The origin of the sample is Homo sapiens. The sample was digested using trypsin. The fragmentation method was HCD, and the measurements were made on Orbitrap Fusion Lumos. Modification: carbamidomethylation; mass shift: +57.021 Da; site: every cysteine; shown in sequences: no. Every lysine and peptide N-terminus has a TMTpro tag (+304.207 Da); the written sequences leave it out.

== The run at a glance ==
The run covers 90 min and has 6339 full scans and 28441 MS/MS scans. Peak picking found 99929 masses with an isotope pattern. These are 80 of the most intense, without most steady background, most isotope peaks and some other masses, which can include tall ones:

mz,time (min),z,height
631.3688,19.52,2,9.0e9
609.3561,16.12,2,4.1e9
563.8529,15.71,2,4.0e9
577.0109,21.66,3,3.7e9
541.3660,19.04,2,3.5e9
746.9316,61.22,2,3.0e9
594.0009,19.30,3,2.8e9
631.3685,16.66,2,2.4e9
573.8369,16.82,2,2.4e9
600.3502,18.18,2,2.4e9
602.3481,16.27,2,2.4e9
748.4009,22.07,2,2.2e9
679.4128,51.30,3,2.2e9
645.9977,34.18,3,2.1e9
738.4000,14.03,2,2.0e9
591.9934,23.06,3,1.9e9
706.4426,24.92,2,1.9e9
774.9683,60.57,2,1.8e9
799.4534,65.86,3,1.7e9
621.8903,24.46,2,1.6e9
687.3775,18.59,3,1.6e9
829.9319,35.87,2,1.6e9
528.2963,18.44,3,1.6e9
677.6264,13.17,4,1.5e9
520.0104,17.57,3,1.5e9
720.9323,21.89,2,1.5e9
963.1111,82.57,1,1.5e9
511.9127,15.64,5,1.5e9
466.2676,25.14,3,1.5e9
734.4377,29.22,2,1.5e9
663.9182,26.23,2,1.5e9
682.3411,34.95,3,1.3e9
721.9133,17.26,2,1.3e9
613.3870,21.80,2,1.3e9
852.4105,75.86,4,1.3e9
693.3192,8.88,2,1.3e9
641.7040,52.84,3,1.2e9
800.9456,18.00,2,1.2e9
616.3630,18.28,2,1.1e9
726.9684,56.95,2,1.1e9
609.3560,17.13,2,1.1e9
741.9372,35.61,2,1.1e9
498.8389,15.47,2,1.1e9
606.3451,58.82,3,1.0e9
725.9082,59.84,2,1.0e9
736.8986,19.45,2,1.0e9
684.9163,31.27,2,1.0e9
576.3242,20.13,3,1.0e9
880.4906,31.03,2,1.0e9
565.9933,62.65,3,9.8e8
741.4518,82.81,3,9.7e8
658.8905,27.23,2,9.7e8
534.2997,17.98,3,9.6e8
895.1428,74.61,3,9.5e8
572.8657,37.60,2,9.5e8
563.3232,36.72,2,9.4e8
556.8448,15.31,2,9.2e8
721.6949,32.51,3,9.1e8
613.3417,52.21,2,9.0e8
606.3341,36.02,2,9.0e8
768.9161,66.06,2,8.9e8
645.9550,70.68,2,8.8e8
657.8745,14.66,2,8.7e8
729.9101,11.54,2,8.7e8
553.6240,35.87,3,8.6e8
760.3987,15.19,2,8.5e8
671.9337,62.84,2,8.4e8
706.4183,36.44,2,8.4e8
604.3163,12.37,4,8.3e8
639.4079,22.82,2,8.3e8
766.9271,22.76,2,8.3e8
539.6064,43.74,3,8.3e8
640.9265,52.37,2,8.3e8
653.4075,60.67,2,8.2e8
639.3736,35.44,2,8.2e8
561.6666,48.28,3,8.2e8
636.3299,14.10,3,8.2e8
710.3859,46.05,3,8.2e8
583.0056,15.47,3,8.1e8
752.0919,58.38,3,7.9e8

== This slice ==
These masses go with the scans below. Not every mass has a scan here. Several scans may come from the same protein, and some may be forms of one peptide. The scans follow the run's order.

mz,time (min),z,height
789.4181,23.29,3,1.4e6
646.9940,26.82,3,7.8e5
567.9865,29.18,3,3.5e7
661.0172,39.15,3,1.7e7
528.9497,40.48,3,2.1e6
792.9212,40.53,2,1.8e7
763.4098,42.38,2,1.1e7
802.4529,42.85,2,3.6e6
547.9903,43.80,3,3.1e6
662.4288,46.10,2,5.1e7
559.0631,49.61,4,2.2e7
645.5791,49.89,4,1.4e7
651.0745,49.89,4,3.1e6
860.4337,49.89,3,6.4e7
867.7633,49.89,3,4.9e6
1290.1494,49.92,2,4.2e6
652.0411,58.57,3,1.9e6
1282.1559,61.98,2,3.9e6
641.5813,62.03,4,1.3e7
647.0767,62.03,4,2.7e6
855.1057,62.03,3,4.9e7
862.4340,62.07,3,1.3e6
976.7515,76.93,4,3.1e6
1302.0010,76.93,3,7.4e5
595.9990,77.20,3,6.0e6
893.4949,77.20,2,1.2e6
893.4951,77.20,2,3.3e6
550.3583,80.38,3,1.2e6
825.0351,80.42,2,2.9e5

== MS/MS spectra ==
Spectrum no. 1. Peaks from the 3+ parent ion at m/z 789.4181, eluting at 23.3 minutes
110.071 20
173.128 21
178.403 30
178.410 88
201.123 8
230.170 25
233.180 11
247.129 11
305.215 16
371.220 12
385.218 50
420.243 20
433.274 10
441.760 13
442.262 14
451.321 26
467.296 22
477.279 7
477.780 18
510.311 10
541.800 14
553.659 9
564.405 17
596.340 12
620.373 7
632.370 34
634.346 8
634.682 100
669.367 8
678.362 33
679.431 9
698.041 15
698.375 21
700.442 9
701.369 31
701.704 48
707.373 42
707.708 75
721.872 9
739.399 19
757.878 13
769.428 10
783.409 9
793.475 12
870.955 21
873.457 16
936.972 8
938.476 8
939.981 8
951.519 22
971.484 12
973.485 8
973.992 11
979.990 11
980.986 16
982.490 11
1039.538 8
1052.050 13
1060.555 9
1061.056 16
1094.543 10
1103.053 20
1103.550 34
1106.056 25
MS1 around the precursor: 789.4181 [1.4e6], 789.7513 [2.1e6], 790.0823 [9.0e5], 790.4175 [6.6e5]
Fragment ions: imm H at 110.071, intact tag at 305.215, b4++ at 385.218, b1 at 433.274, b5++ at 441.760, b5++ iso1 at 442.262, y1 at 451.321, b6++ at 477.279, b7++ at 541.800, y2 at 564.405, b3 at 632.370, y3 at 679.431, b4 at 769.428, prec-H2O+++ at 783.409, y4 at 793.475, y6 at 1039.538
ID: QAQHLAETGSN[Deamidated]MNDLK
Estimated confidence: 60%
Alternative assignments: QAQHLAETGSNMNDLK selected as M+1 (35%)
Either deamidation, or the instrument picked a heavier isotope.
From: Superkiller complex protein 3 (SKIC3, Q6PGP7)

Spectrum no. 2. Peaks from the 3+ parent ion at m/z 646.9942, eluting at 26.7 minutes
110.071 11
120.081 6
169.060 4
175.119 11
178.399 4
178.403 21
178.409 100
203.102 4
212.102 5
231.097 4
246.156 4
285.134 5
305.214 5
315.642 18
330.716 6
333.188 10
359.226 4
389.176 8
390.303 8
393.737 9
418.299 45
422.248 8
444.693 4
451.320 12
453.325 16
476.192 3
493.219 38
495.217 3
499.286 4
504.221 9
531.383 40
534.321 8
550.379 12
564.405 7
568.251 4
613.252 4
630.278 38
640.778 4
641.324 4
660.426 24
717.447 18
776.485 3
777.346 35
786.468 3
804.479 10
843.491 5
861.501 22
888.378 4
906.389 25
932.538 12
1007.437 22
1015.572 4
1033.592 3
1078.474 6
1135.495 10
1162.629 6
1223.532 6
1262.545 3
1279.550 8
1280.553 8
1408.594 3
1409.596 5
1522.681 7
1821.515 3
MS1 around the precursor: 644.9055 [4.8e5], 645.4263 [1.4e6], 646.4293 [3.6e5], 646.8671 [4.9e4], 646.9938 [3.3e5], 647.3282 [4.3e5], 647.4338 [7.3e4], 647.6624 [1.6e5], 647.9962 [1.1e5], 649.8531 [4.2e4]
Fragment ions: imm H at 110.071, imm F at 120.081, y1 at 175.119, internal-TE-CO at 203.102, internal-TE at 231.097, y2 at 246.156, internal-FH at 285.134, intact tag at 305.214, y5++ at 315.642, y3 at 333.188, y6++ at 389.176, a1 at 390.303, b1 at 418.299, y7-H2O++ at 444.693, y4-NH3 at 476.192, y4 at 493.219, y8-H2O++ at 495.217, y8++ at 504.221, b2 at 531.383, y10++ at 568.251, y5-NH3 at 613.252, y5 at 630.278, prec-NH3+++ at 641.324, b3 at 660.426, b4 at 717.447, a5 at 776.485, y6 at 777.346, b5-H2O at 786.468, b5 at 804.479, b6-H2O at 843.491, b6 at 861.501, y7-H2O at 888.378, y7 at 906.389, b7 at 932.538, y8 at 1007.437, b8-H2O at 1015.572, b8 at 1033.592, y9 at 1078.474, y10 at 1135.495, b9 at 1162.629, y12 at 1279.550, y12 iso1 at 1280.553, y13 at 1408.594, y13 iso1 at 1409.596
ID: ILEGSGATEFHCSAR
Estimated confidence: 99%
Alternative assignments: n/a
From: Copper homeostasis protein cutC homolog (CUTC, Q9NTM9)

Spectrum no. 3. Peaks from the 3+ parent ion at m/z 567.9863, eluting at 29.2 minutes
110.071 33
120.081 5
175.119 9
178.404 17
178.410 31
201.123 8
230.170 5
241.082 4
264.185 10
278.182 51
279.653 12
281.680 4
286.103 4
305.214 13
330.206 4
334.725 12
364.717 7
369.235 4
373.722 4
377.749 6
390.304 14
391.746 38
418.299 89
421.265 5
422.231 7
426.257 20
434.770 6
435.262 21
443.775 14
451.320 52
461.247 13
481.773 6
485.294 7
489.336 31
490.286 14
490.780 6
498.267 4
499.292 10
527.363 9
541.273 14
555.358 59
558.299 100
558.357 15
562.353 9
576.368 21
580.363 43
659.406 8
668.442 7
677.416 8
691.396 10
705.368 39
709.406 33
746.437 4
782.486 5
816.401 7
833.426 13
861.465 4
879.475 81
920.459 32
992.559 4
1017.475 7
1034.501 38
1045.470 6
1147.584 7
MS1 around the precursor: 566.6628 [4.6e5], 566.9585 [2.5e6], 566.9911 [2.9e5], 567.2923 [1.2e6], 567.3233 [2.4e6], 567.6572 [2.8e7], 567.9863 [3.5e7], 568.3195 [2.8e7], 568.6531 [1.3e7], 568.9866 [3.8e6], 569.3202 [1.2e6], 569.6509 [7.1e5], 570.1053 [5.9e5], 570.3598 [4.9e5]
Fragment ions: imm H at 110.071, imm F at 120.081, y1 at 175.119, b2++ at 278.182, y5++ at 279.653, intact tag at 305.214, b3++ at 334.725, a1 at 390.304, b4++ at 391.746, b1 at 418.299, b5-H2O++ at 426.257, b5++ at 435.262, y4 at 461.247, b6-H2O++ at 490.286, b6-NH3++ at 490.780, b6++ at 499.292, a2 at 527.363, y5-NH3 at 541.273, b2 at 555.358, y5 at 558.299, b3 at 668.442, y6 at 705.368, b4 at 782.486, y7-NH3 at 816.401, y7 at 833.426, y8 at 920.459, y9-NH3 at 1017.475, y9 at 1034.501, y10 at 1147.584
ID: IHLNSQFPGTQR
Estimated confidence: 99%
Alternative assignments: n/a
From: Selenocysteine lyase (SCLY, Q96I15)

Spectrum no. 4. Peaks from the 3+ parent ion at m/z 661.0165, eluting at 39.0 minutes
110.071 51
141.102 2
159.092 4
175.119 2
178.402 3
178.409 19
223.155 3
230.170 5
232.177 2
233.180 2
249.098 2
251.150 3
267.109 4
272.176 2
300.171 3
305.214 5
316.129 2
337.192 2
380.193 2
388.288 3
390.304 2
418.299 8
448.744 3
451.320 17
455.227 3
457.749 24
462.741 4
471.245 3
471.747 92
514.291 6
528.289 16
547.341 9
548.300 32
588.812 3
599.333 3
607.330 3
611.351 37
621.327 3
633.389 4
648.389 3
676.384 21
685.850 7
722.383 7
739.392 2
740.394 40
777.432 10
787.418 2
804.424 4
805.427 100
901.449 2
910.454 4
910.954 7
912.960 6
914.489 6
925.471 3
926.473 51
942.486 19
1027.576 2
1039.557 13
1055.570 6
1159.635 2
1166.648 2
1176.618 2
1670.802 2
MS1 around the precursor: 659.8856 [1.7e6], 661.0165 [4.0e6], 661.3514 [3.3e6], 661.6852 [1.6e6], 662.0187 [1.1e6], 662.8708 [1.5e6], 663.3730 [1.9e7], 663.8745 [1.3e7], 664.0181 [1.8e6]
Fragment ions: imm H at 110.071, imm W at 159.092, internal-HL-CO at 223.155, internal-EH-H2O at 249.098, internal-HL at 251.150, internal-EH at 267.109, internal-LW-CO at 272.176, internal-LW at 300.171, intact tag at 305.214, internal-WE at 316.129, internal-EHL at 380.193, a1 at 390.304, b1 at 418.299, y1 at 451.320, y4-NH3++ at 455.227, b5-H2O++ at 462.741, b5++ at 471.747, b6++ at 528.289, b2 at 547.341, y6++ at 588.812, y2 at 611.351, b7++ at 621.327, a3 at 648.389, b3 at 676.384, b8++ at 685.850, y3-H2O at 722.383, y3 at 740.394, a4 at 777.432, b4-H2O at 787.418, b4 at 805.427, a5 at 914.489, y4 at 926.473, b5 at 942.486, a6 at 1027.576, y5 at 1039.557, b6 at 1055.570, y6 at 1176.618
ID: IEEEHLWECK
Estimated confidence: 99%
Alternative assignments: n/a
From: Zinc finger MYM-type protein 4 (ZMYM4, Q5VZL5)

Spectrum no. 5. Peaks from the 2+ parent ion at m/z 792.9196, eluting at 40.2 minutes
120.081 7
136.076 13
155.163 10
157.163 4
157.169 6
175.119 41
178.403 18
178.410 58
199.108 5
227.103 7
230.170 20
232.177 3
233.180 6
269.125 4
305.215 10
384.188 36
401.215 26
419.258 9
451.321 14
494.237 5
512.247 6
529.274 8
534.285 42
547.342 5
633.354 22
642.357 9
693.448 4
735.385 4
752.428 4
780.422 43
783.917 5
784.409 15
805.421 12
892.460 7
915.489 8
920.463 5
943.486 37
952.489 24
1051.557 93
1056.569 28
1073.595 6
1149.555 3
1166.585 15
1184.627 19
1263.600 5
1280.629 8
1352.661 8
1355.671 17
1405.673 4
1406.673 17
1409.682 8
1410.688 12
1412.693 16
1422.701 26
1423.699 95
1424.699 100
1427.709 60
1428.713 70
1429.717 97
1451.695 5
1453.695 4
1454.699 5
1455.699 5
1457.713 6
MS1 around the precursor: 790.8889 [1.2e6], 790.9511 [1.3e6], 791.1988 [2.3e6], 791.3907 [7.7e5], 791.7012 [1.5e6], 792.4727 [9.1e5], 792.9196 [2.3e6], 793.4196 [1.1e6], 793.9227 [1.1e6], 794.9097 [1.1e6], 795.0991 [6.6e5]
Fragment ions: imm F at 120.081, imm Y at 136.076, y1 at 175.119, intact tag at 305.215, y3-NH3 at 384.188, y3 at 401.215, b1 at 419.258, y4-NH3 at 512.247, y4 at 529.274, b2 at 534.285, b3 at 633.354, y5 at 642.357, a4 at 752.428, b4 at 780.422, prec-H2O++ at 783.917, prec-NH3++ at 784.409, y6 at 805.421, a5 at 915.489, b5 at 943.486, y7 at 952.489, y8 at 1051.557, b6 at 1056.569, y9-NH3 at 1149.555, y9 at 1166.585, b7 at 1184.627
ID: NDVFYLQPER
Estimated confidence: 99%
Alternative assignments: n/a
From: Zinc finger MYM-type protein 4 (ZMYM4, Q5VZL5) (or a close relative)

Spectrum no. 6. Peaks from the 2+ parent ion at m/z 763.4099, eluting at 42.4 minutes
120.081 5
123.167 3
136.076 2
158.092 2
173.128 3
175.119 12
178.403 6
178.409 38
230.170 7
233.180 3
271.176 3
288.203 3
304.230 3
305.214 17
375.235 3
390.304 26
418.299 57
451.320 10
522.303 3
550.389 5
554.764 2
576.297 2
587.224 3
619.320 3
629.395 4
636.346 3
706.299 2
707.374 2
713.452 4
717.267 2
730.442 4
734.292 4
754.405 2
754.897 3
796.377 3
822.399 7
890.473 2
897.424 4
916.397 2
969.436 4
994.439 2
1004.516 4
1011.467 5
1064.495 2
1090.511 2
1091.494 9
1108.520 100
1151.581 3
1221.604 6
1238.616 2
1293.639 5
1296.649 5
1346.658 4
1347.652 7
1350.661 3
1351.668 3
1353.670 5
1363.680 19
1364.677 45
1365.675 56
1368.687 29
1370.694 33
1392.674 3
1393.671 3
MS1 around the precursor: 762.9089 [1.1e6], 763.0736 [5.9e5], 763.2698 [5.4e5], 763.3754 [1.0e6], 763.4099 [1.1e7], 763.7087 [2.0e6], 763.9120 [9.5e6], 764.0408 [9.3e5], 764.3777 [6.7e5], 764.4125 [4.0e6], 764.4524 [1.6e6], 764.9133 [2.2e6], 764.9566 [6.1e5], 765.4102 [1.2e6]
Fragment ions: imm F at 120.081, y1-NH3 at 158.092, y1 at 175.119, y2-NH3 at 271.176, y2 at 288.203, intact tag at 305.214, y3 at 375.235, a1 at 390.304, b1 at 418.299, y4 at 522.303, y9++ at 554.764, internal-PNTCN at 587.224, y5-NH3 at 619.320, b3 at 629.395, y5 at 636.346, b4 at 730.442, internal-PNTCNF at 734.292, prec-H2O++ at 754.405, prec-NH3++ at 754.897, y6 at 796.377, b5 at 890.473, y7 at 897.424, y8-NH3 at 994.439, b6 at 1004.516, y8 at 1011.467, y9-H2O at 1090.511, y9-NH3 at 1091.494, y9 at 1108.520, b7 at 1151.581, b8 at 1238.616
ID: LPNTCNFSIR
Estimated confidence: 99%
Alternative assignments: n/a
From: Selenocysteine lyase (SCLY, Q96I15)
Likely also present: ICEDM[Oxidation]FDSQEYVK [z=3] - y1 at 451.320, y2 at 550.389, b3 at 707.374, y3 at 713.452, b4 at 822.399, b5 at 969.436

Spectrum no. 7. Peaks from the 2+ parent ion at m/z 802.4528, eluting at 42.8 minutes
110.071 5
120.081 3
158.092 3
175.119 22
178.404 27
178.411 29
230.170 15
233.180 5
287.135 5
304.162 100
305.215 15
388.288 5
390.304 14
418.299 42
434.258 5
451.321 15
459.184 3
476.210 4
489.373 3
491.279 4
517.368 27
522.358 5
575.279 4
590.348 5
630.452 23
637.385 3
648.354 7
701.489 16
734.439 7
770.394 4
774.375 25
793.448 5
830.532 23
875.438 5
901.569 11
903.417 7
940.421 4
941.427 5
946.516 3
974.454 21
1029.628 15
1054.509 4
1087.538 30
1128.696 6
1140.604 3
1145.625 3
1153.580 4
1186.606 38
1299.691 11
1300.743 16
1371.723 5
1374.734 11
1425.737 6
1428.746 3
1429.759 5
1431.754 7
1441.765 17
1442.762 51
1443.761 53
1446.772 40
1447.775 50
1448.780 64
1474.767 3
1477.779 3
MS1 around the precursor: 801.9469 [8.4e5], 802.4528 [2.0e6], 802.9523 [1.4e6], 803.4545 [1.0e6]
Fragment ions: y1-NH3 at 158.092, y1 at 175.119, y2-NH3 at 287.135, y2 at 304.162, intact tag at 305.215, a1 at 390.304, b1 at 418.299, y4-NH3 at 459.184, y4 at 476.210, a2 at 489.373, b2 at 517.368, y5 at 575.279, b3 at 630.452, b4 at 701.489, y7 at 774.375, prec-H2O++ at 793.448, b5 at 830.532, b6 at 901.569, y8 at 903.417, y9 at 974.454, b7 at 1029.628, y10 at 1087.538, b8 at 1128.696, y11 at 1186.606, b10 at 1300.743
ID: LVLAEAQVGDER
Estimated confidence: 99%
Alternative assignments: n/a
From: Basal cell adhesion molecule (BCAM, P50895)

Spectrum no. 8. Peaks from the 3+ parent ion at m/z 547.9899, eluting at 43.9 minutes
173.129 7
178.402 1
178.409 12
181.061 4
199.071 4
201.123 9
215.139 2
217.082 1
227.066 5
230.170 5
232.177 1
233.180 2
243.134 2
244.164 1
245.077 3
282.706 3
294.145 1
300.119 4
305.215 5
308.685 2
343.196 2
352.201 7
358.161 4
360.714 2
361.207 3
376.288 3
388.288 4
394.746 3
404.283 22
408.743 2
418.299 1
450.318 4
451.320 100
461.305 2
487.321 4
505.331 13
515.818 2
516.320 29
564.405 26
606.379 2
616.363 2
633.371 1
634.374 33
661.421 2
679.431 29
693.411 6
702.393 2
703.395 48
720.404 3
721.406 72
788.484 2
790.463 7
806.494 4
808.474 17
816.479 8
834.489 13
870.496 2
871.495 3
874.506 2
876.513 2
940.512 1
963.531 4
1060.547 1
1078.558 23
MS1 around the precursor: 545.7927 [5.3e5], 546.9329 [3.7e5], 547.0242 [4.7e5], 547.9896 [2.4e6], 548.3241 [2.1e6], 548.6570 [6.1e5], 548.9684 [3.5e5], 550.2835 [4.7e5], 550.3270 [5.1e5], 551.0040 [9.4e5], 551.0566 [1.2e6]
Fragment ions: internal-SI-CO at 173.129, internal-ES-H2O at 199.071, internal-SI at 201.123, internal-IE-CO at 215.139, internal-ES at 217.082, internal-ED-H2O at 227.066, internal-IE at 243.134, internal-ED at 245.077, y2++ at 282.706, intact tag at 305.215, internal-IED at 358.161, a1 at 376.288, b1 at 404.283, y1 at 451.320, b2-H2O at 487.321, b2 at 505.331, y2 at 564.405, a3 at 606.379, b3-H2O at 616.363, b3 at 634.374, y3-H2O at 661.421, y3 at 679.431, a4 at 693.411, b4-H2O at 703.395, b4 at 721.406, y4-H2O at 790.463, a5 at 806.494, y4 at 808.474, b5-H2O at 816.479, b5 at 834.489, b6 at 963.531, b7-H2O at 1060.547, b7 at 1078.558
ID: VTESIEDIK
Estimated confidence: 99%
Alternative assignments: n/a
From: Zinc finger MYM-type protein 4 (ZMYM4, Q5VZL5)

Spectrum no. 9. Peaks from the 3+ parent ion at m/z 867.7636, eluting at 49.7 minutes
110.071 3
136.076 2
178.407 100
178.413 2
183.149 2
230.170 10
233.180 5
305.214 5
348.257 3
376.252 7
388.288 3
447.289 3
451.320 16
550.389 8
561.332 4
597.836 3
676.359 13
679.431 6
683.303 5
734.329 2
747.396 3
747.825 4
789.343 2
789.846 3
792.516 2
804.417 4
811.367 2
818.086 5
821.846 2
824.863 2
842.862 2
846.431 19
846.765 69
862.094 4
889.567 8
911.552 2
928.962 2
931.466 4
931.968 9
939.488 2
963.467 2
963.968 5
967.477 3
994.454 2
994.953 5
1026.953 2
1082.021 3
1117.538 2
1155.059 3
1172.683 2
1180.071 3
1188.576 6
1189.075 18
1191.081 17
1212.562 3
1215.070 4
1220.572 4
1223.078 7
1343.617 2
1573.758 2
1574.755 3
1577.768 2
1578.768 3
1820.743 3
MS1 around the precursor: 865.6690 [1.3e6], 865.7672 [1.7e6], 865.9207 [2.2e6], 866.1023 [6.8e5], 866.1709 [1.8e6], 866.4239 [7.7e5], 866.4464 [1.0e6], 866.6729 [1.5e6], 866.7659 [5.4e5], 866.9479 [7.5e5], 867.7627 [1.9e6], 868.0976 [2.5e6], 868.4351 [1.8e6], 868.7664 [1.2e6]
Fragment ions: imm Y at 136.076, intact tag at 305.214, a1 at 348.257, b1 at 376.252, b2 at 447.289, y1 at 451.320, y2 at 550.389, b3 at 561.332, b4 at 676.359, y3 at 679.431, b5 at 747.396, y4 at 792.516, b6 at 804.417, prec-CH4SO+++ at 846.431, prec-NH3+++ at 862.094, y5 at 889.567, y14-CH4SO++ at 931.466, y14-CH4SO++ iso1 at 931.968, a7 at 939.488, y14++ at 963.467, b7 at 967.477, y8-CH4SO at 1172.683
ID: AANDAGYFNDEM[Oxidation]APIEVK with a sodium ion in place of a proton (+21.982 Da); the site is not settled
Estimated confidence: 90%
Alternative assignments: n/a
From: 3-ketoacyl-CoA thiolase, mitochondrial (ACAA2, P42765)

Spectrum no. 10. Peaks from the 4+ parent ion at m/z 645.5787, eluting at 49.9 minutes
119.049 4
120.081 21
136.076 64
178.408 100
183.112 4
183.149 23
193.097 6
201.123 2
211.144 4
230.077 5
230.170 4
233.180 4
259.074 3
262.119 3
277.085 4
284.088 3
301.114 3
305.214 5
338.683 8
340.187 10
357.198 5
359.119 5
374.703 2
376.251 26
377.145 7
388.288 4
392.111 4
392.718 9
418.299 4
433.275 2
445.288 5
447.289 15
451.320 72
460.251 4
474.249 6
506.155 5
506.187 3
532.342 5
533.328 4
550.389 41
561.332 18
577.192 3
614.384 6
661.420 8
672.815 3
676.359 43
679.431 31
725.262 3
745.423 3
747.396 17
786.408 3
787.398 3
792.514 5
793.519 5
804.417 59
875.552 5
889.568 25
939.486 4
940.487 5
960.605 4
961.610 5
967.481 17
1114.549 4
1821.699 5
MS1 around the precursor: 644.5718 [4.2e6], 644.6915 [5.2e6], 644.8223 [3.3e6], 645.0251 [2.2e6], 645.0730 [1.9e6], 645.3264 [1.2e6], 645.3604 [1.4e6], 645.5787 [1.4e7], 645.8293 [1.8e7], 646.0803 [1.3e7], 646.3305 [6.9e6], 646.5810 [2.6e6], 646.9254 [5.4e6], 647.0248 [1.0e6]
Compared with scan 9, the neutral mass is about 21.98 Da lighter. Shared peaks include scan 9's b5, b6, b7, y1, y2, y3, y4 and y5.
Fragment ions: imm F at 120.081, imm Y at 136.076, internal-PI-CO at 183.149, internal-PI at 211.144, internal-ND at 230.077, internal-EM[Oxidation]-H2O at 259.074, internal-FN at 262.119, internal-EM[Oxidation] at 277.085, internal-AND at 301.114, intact tag at 305.214, internal-PIE at 340.187, internal-NDE at 359.119, b1 at 376.251, internal-FND at 377.145, internal-DEM[Oxidation] at 392.111, y5++ at 445.288, b2 at 447.289, y1 at 451.320, internal-NDEM[Oxidation] at 506.155, internal-FNDE at 506.187, y2 at 550.389, b3 at 561.332, y3-H2O at 661.420, b4 at 676.359, y3 at 679.431, b5 at 747.396, b6-H2O at 786.408, b6-NH3 at 787.398, y4 at 792.514, b6 at 804.417, y5 at 889.568, a7 at 939.486, y6 at 960.605, y6 iso1 at 961.610, b7 at 967.481, b8 at 1114.549
ID: AANDAGYFNDEM[Oxidation]APIEVK
Estimated confidence: 99%
Alternative assignments: n/a
From: 3-ketoacyl-CoA thiolase, mitochondrial (ACAA2, P42765)

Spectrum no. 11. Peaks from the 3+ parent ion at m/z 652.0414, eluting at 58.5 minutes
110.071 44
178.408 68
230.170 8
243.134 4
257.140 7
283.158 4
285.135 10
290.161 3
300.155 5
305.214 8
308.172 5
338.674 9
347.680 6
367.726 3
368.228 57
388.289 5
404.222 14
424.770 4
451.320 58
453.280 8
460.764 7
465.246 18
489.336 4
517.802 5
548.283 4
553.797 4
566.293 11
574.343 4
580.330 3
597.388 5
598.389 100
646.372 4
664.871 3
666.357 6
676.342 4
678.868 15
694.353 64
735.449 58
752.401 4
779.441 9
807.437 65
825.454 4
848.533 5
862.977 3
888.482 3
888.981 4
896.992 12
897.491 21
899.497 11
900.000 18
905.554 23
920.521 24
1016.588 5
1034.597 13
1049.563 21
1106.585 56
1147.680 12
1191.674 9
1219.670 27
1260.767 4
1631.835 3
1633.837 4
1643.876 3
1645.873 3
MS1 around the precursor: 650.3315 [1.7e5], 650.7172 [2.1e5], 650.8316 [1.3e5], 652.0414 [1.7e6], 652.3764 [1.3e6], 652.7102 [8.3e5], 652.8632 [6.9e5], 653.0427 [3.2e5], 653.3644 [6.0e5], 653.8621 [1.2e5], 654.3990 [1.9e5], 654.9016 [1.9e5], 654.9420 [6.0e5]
Fragment ions: imm H at 110.071, internal-LE at 243.134, internal-HF-CO at 257.140, internal-HF at 285.135, internal-LEG at 300.155, intact tag at 305.214, internal-GIH at 308.172, y3++ at 368.228, y4++ at 424.770, y1 at 451.320, y5++ at 453.280, b1 at 465.246, y6++ at 517.802, b2-H2O at 548.283, b2 at 566.293, y7++ at 574.343, y2 at 598.389, prec-NH3+++ at 646.372, a3 at 666.357, b3-H2O at 676.342, b9++ at 678.868, b3 at 694.353, y3 at 735.449, b10++ at 752.401, a4 at 779.441, b4 at 807.437, y4 at 848.533, y5 at 905.554, b5 at 920.521, y6-H2O at 1016.588, y6 at 1034.597, b6 at 1049.563, b7 at 1106.585, y7 at 1147.680, a8 at 1191.674, b8 at 1219.670, y8 at 1260.767
ID: CTQILEGIHFK
Estimated confidence: 99%
Alternative assignments: n/a
From: Zinc finger and BTB domain-containing protein 37 (ZBTB37, Q5TC79)

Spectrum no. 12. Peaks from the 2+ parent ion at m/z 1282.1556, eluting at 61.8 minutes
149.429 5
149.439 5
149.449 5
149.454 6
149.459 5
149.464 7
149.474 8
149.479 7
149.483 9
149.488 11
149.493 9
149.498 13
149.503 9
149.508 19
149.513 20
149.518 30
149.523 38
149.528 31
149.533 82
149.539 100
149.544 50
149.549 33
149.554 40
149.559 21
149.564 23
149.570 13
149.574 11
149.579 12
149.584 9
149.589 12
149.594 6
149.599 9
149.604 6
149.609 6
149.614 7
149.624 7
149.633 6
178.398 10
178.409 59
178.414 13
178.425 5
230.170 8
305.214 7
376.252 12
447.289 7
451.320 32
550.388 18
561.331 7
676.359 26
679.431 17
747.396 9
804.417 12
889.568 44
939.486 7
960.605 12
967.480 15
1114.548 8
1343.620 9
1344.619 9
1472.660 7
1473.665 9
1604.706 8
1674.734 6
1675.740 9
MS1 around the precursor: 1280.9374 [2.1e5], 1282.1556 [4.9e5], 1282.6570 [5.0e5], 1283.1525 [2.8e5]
Against scan 10, the neutral mass is about 15.99 Da lighter. Recurring here: scan 10's b6, b7, b8, y1, y2, y3, y5 and y6.
Fragment ions: intact tag at 305.214, b1 at 376.252, b2 at 447.289, y1 at 451.320, y2 at 550.388, b3 at 561.331, b4 at 676.359, y3 at 679.431, b5 at 747.396, b6 at 804.417, y5 at 889.568, a7 at 939.486, y6 at 960.605, b7 at 967.480, b8 at 1114.548, b10 at 1343.620, b10 iso1 at 1344.619, b11 at 1472.660, b11 iso1 at 1473.665, b13 at 1674.734, b13 iso1 at 1675.740
ID: AANDAGYFNDEMAPIEVK
Estimated confidence: 99%
Alternative assignments: n/a
From: 3-ketoacyl-CoA thiolase, mitochondrial (ACAA2, P42765)

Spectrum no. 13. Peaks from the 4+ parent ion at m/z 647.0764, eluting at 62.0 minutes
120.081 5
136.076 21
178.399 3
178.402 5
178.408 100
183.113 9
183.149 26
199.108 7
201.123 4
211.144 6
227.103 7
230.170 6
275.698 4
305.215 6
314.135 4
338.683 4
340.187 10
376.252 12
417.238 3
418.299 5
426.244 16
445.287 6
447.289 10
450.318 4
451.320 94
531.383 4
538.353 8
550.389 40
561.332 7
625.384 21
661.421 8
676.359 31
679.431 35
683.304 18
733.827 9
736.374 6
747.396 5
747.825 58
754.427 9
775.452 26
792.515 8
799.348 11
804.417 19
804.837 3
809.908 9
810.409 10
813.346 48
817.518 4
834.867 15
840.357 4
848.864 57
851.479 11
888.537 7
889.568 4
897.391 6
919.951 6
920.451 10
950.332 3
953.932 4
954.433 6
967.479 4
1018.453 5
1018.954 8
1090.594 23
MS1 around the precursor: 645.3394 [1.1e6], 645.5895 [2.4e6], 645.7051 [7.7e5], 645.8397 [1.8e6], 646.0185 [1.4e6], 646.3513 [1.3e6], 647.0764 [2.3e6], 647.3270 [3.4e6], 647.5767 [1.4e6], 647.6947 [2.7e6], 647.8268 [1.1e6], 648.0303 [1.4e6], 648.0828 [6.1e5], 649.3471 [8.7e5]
Relative to scan 9, the neutral mass is about 15.99 Da lighter. Recurring here: scan 9's b5, b6, b7, y1, y2, y3, y4 and y5.
Fragment ions: imm F at 120.081, imm Y at 136.076, y2++ at 275.698, intact tag at 305.215, internal-PIE at 340.187, b1 at 376.252, y5++ at 445.287, b2 at 447.289, y1 at 451.320, y2 at 550.389, b3 at 561.332, y3-H2O at 661.421, b4 at 676.359, y3 at 679.431, y10++ at 736.374, b5 at 747.396, y4 at 792.515, b6 at 804.417, y11++ at 809.908, y11++ iso1 at 810.409, y5 at 889.568, y13++ at 919.951, y13++ iso1 at 920.451, b7 at 967.479
ID: AANDAGYFNDEMAPIEVK, carrying a sodium ion in place of a proton (+21.982 Da) at an undetermined site
Estimated confidence: 90%
Alternative assignments: n/a
From: 3-ketoacyl-CoA thiolase, mitochondrial (ACAA2, P42765)

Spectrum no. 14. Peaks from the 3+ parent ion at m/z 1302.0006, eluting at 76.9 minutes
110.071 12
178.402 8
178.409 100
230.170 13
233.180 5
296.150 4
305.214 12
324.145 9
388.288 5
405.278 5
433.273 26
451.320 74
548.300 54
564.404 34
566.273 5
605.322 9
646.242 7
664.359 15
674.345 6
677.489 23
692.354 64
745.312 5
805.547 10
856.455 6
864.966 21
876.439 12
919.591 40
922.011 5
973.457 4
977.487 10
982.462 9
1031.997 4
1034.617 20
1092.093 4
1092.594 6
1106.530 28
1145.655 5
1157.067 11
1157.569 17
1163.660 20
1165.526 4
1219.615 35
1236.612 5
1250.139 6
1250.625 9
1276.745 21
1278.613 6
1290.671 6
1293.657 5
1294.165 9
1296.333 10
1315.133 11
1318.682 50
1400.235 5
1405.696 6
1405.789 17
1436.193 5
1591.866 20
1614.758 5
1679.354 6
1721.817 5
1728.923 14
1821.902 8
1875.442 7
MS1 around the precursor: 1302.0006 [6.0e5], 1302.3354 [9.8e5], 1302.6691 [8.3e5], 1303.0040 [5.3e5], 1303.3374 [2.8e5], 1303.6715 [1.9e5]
Fragment ions: imm H at 110.071, internal-HW-CO at 296.150, intact tag at 305.214, internal-HW at 324.145, a1 at 405.278, b1 at 433.273, y1 at 451.320, b2 at 548.300, y2 at 564.404, internal-IHWE at 566.273, b3 at 605.322, a4 at 664.359, b4-H2O at 674.345, y3 at 677.489, b4 at 692.354, y4 at 805.547, y11-NH3++ at 856.455, y11++ at 864.966, b6 at 876.439, y5 at 919.591, b7 at 977.487, y6 at 1034.617, y15++ at 1092.093, y15++ iso1 at 1092.594, b8 at 1106.530, y7-H2O at 1145.655, b20++ at 1157.067, b20++ iso1 at 1157.569, y7 at 1163.660, b9 at 1219.615, y19++ at 1250.139, y8 at 1276.745, y20++ at 1293.657, y20++ iso1 at 1294.165, prec-NH3+++ at 1296.333, b10 at 1318.682, y9 at 1405.789, y10 at 1591.866, b15 at 1721.817, y11 at 1728.923
ID: QDGSPSTELVSGGSDNQVIHWEIEDNQLLK
Estimated confidence: 99%
Alternative assignments: n/a
From: Elongator complex protein 2 (ELP2, Q6IA86)

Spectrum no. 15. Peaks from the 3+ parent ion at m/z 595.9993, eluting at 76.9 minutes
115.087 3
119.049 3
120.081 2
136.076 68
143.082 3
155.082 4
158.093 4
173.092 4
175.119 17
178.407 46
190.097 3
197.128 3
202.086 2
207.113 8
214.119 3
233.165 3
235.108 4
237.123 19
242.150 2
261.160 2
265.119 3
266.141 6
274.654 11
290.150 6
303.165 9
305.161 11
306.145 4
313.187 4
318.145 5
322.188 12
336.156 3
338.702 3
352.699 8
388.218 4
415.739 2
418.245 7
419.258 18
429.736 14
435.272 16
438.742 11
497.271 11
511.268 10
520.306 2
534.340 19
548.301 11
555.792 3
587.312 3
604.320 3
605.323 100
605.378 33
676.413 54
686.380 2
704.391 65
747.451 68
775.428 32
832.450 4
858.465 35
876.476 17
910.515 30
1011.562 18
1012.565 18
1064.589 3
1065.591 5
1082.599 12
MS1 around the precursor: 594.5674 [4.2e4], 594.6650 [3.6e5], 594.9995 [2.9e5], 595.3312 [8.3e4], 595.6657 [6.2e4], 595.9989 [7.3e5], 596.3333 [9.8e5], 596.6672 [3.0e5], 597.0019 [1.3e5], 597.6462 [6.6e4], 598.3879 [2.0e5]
Fragment ions: internal-AA-CO at 115.087, imm F at 120.081, imm Y at 136.076, internal-AA at 143.082, internal-AT-H2O at 155.082, y1-NH3 at 158.093, internal-AT at 173.092, y1 at 175.119, internal-YA-CO at 207.113, internal-AAA at 214.119, internal-LF-CO at 233.165, internal-YA at 235.108, internal-TY-CO at 237.123, internal-AAV at 242.150, internal-LF at 261.160, internal-TY at 265.119, y2-NH3 at 305.161, internal-YAA at 306.145, internal-AAAV at 313.187, internal-ATY-H2O at 318.145, y2 at 322.188, internal-ATY at 336.156, y3-NH3 at 418.245, b1 at 419.258, y3 at 435.272, a2 at 520.306, y4 at 534.340, b2 at 548.301, b3-H2O at 587.312, b3 at 605.323, y5 at 605.378, y6 at 676.413, b4-H2O at 686.380, b4 at 704.391, y7 at 747.451, b5 at 775.428, b6-H2O at 858.465, b6 at 876.476, y8 at 910.515, y9 at 1011.562, y9 iso1 at 1012.565, y10-H2O at 1064.589, y10 at 1082.599
ID: NEGVATYAAAVLFR
Estimated confidence: 99%
Alternative assignments: n/a
From: Catenin beta-1 (CTNNB1, P35222)

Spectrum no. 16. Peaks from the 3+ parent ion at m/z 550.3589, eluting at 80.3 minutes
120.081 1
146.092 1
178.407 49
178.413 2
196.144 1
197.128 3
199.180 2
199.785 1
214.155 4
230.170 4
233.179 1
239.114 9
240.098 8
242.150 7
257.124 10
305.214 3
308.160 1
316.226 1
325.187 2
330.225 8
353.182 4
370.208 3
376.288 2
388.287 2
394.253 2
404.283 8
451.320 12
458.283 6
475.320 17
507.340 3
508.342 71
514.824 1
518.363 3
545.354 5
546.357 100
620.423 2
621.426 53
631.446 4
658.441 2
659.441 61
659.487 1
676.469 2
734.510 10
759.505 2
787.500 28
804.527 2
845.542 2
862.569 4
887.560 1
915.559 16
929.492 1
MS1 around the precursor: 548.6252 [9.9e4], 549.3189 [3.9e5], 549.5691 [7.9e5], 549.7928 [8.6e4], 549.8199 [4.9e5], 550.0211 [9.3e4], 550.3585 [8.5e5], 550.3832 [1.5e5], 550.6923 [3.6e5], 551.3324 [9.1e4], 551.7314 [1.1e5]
Fragment ions: internal-IQ-CO at 214.155, internal-IQ at 242.150, internal-QQ at 257.124, intact tag at 305.214, internal-IQQ at 370.208, a1 at 376.288, b1 at 404.283, y1 at 451.320, b2 at 475.320, y2 at 508.342, a3 at 518.363, b3 at 546.357, y3 at 621.426, a4 at 631.446, b4 at 659.441, y4 at 734.510, a5 at 759.505, b5 at 787.500, y5-NH3 at 845.542, y5 at 862.569, a6 at 887.560, b6 at 915.559
ID: VAAIQQILGK
Estimated confidence: 99%
Alternative assignments: n/a
From: Superkiller complex protein 3 (SKIC3, Q6PGP7)

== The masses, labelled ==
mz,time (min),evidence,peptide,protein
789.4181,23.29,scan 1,QAQHLAETGSN[Deamidated]MNDLK (uncertain),SKIC3
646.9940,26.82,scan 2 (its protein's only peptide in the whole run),ILEGSGATEFHCSAR,CUTC (rests on one peptide)
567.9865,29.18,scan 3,IHLNSQFPGTQR,SCLY
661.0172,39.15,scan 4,IEEEHLWECK,ZMYM4
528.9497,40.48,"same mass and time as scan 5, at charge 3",NDVFYLQPER,ZMYM4 (or a close relative)
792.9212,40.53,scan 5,NDVFYLQPER,ZMYM4 (or a close relative)
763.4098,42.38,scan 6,LPNTCNFSIR,SCLY
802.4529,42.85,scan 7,LVLAEAQVGDER,BCAM
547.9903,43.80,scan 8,VTESIEDIK,ZMYM4
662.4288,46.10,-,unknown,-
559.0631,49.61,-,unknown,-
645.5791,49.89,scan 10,AANDAGYFNDEM[Oxidation]APIEVK,ACAA2
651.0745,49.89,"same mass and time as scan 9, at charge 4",AANDAGYFNDEM[Oxidation]APIEVK with a sodium ion in place of a proton (+21.982 Da); the site is not settled,ACAA2
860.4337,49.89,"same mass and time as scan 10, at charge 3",AANDAGYFNDEM[Oxidation]APIEVK,ACAA2
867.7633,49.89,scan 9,AANDAGYFNDEM[Oxidation]APIEVK with a sodium ion in place of a proton (+21.982 Da); the site is not settled,ACAA2
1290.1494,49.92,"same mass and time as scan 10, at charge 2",AANDAGYFNDEM[Oxidation]APIEVK,ACAA2
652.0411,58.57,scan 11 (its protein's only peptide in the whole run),CTQILEGIHFK,ZBTB37 (rests on one peptide)
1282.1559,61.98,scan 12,AANDAGYFNDEMAPIEVK,ACAA2
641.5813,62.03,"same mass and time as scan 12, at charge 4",AANDAGYFNDEMAPIEVK,ACAA2
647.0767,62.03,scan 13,"AANDAGYFNDEMAPIEVK and a sodium ion in place of a proton (+21.982 Da), position not fixed by the fragments",ACAA2
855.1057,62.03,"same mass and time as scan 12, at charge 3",AANDAGYFNDEMAPIEVK,ACAA2
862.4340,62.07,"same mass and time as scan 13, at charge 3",AANDAGYFNDEMAPIEVK with a sodium ion in place of a proton (+21.982 Da); the site is not settled,ACAA2
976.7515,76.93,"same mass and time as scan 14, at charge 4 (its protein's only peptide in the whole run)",QDGSPSTELVSGGSDNQVIHWEIEDNQLLK,ELP2 (rests on one peptide)
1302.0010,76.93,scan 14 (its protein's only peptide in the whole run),QDGSPSTELVSGGSDNQVIHWEIEDNQLLK,ELP2 (rests on one peptide)
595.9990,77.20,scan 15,NEGVATYAAAVLFR,CTNNB1
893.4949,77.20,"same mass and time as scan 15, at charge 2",NEGVATYAAAVLFR,CTNNB1
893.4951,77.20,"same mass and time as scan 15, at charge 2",NEGVATYAAAVLFR,CTNNB1
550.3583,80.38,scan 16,VAAIQQILGK,SKIC3
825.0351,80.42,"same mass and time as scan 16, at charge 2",VAAIQQILGK,SKIC3

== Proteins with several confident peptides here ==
- Scans 1 and 16: 2 peptides of Superkiller complex protein 3 (SKIC3, Q6PGP7). These scans cover residues 638-647 and 789-804 of its 1564 residues.
- Scans 3 and 6: 2 peptides of Selenocysteine lyase (SCLY, Q96I15). These scans cover residues 343-364 of its 445 residues.
- Scans 4, 5 and 8: 3 peptides of Zinc finger MYM-type protein 4 (ZMYM4, Q5VZL5). These scans cover residues 1027-1035, 1360-1369 and 1488-1497 of its 1548 residues. 1 of the peptides could also come from a close relative.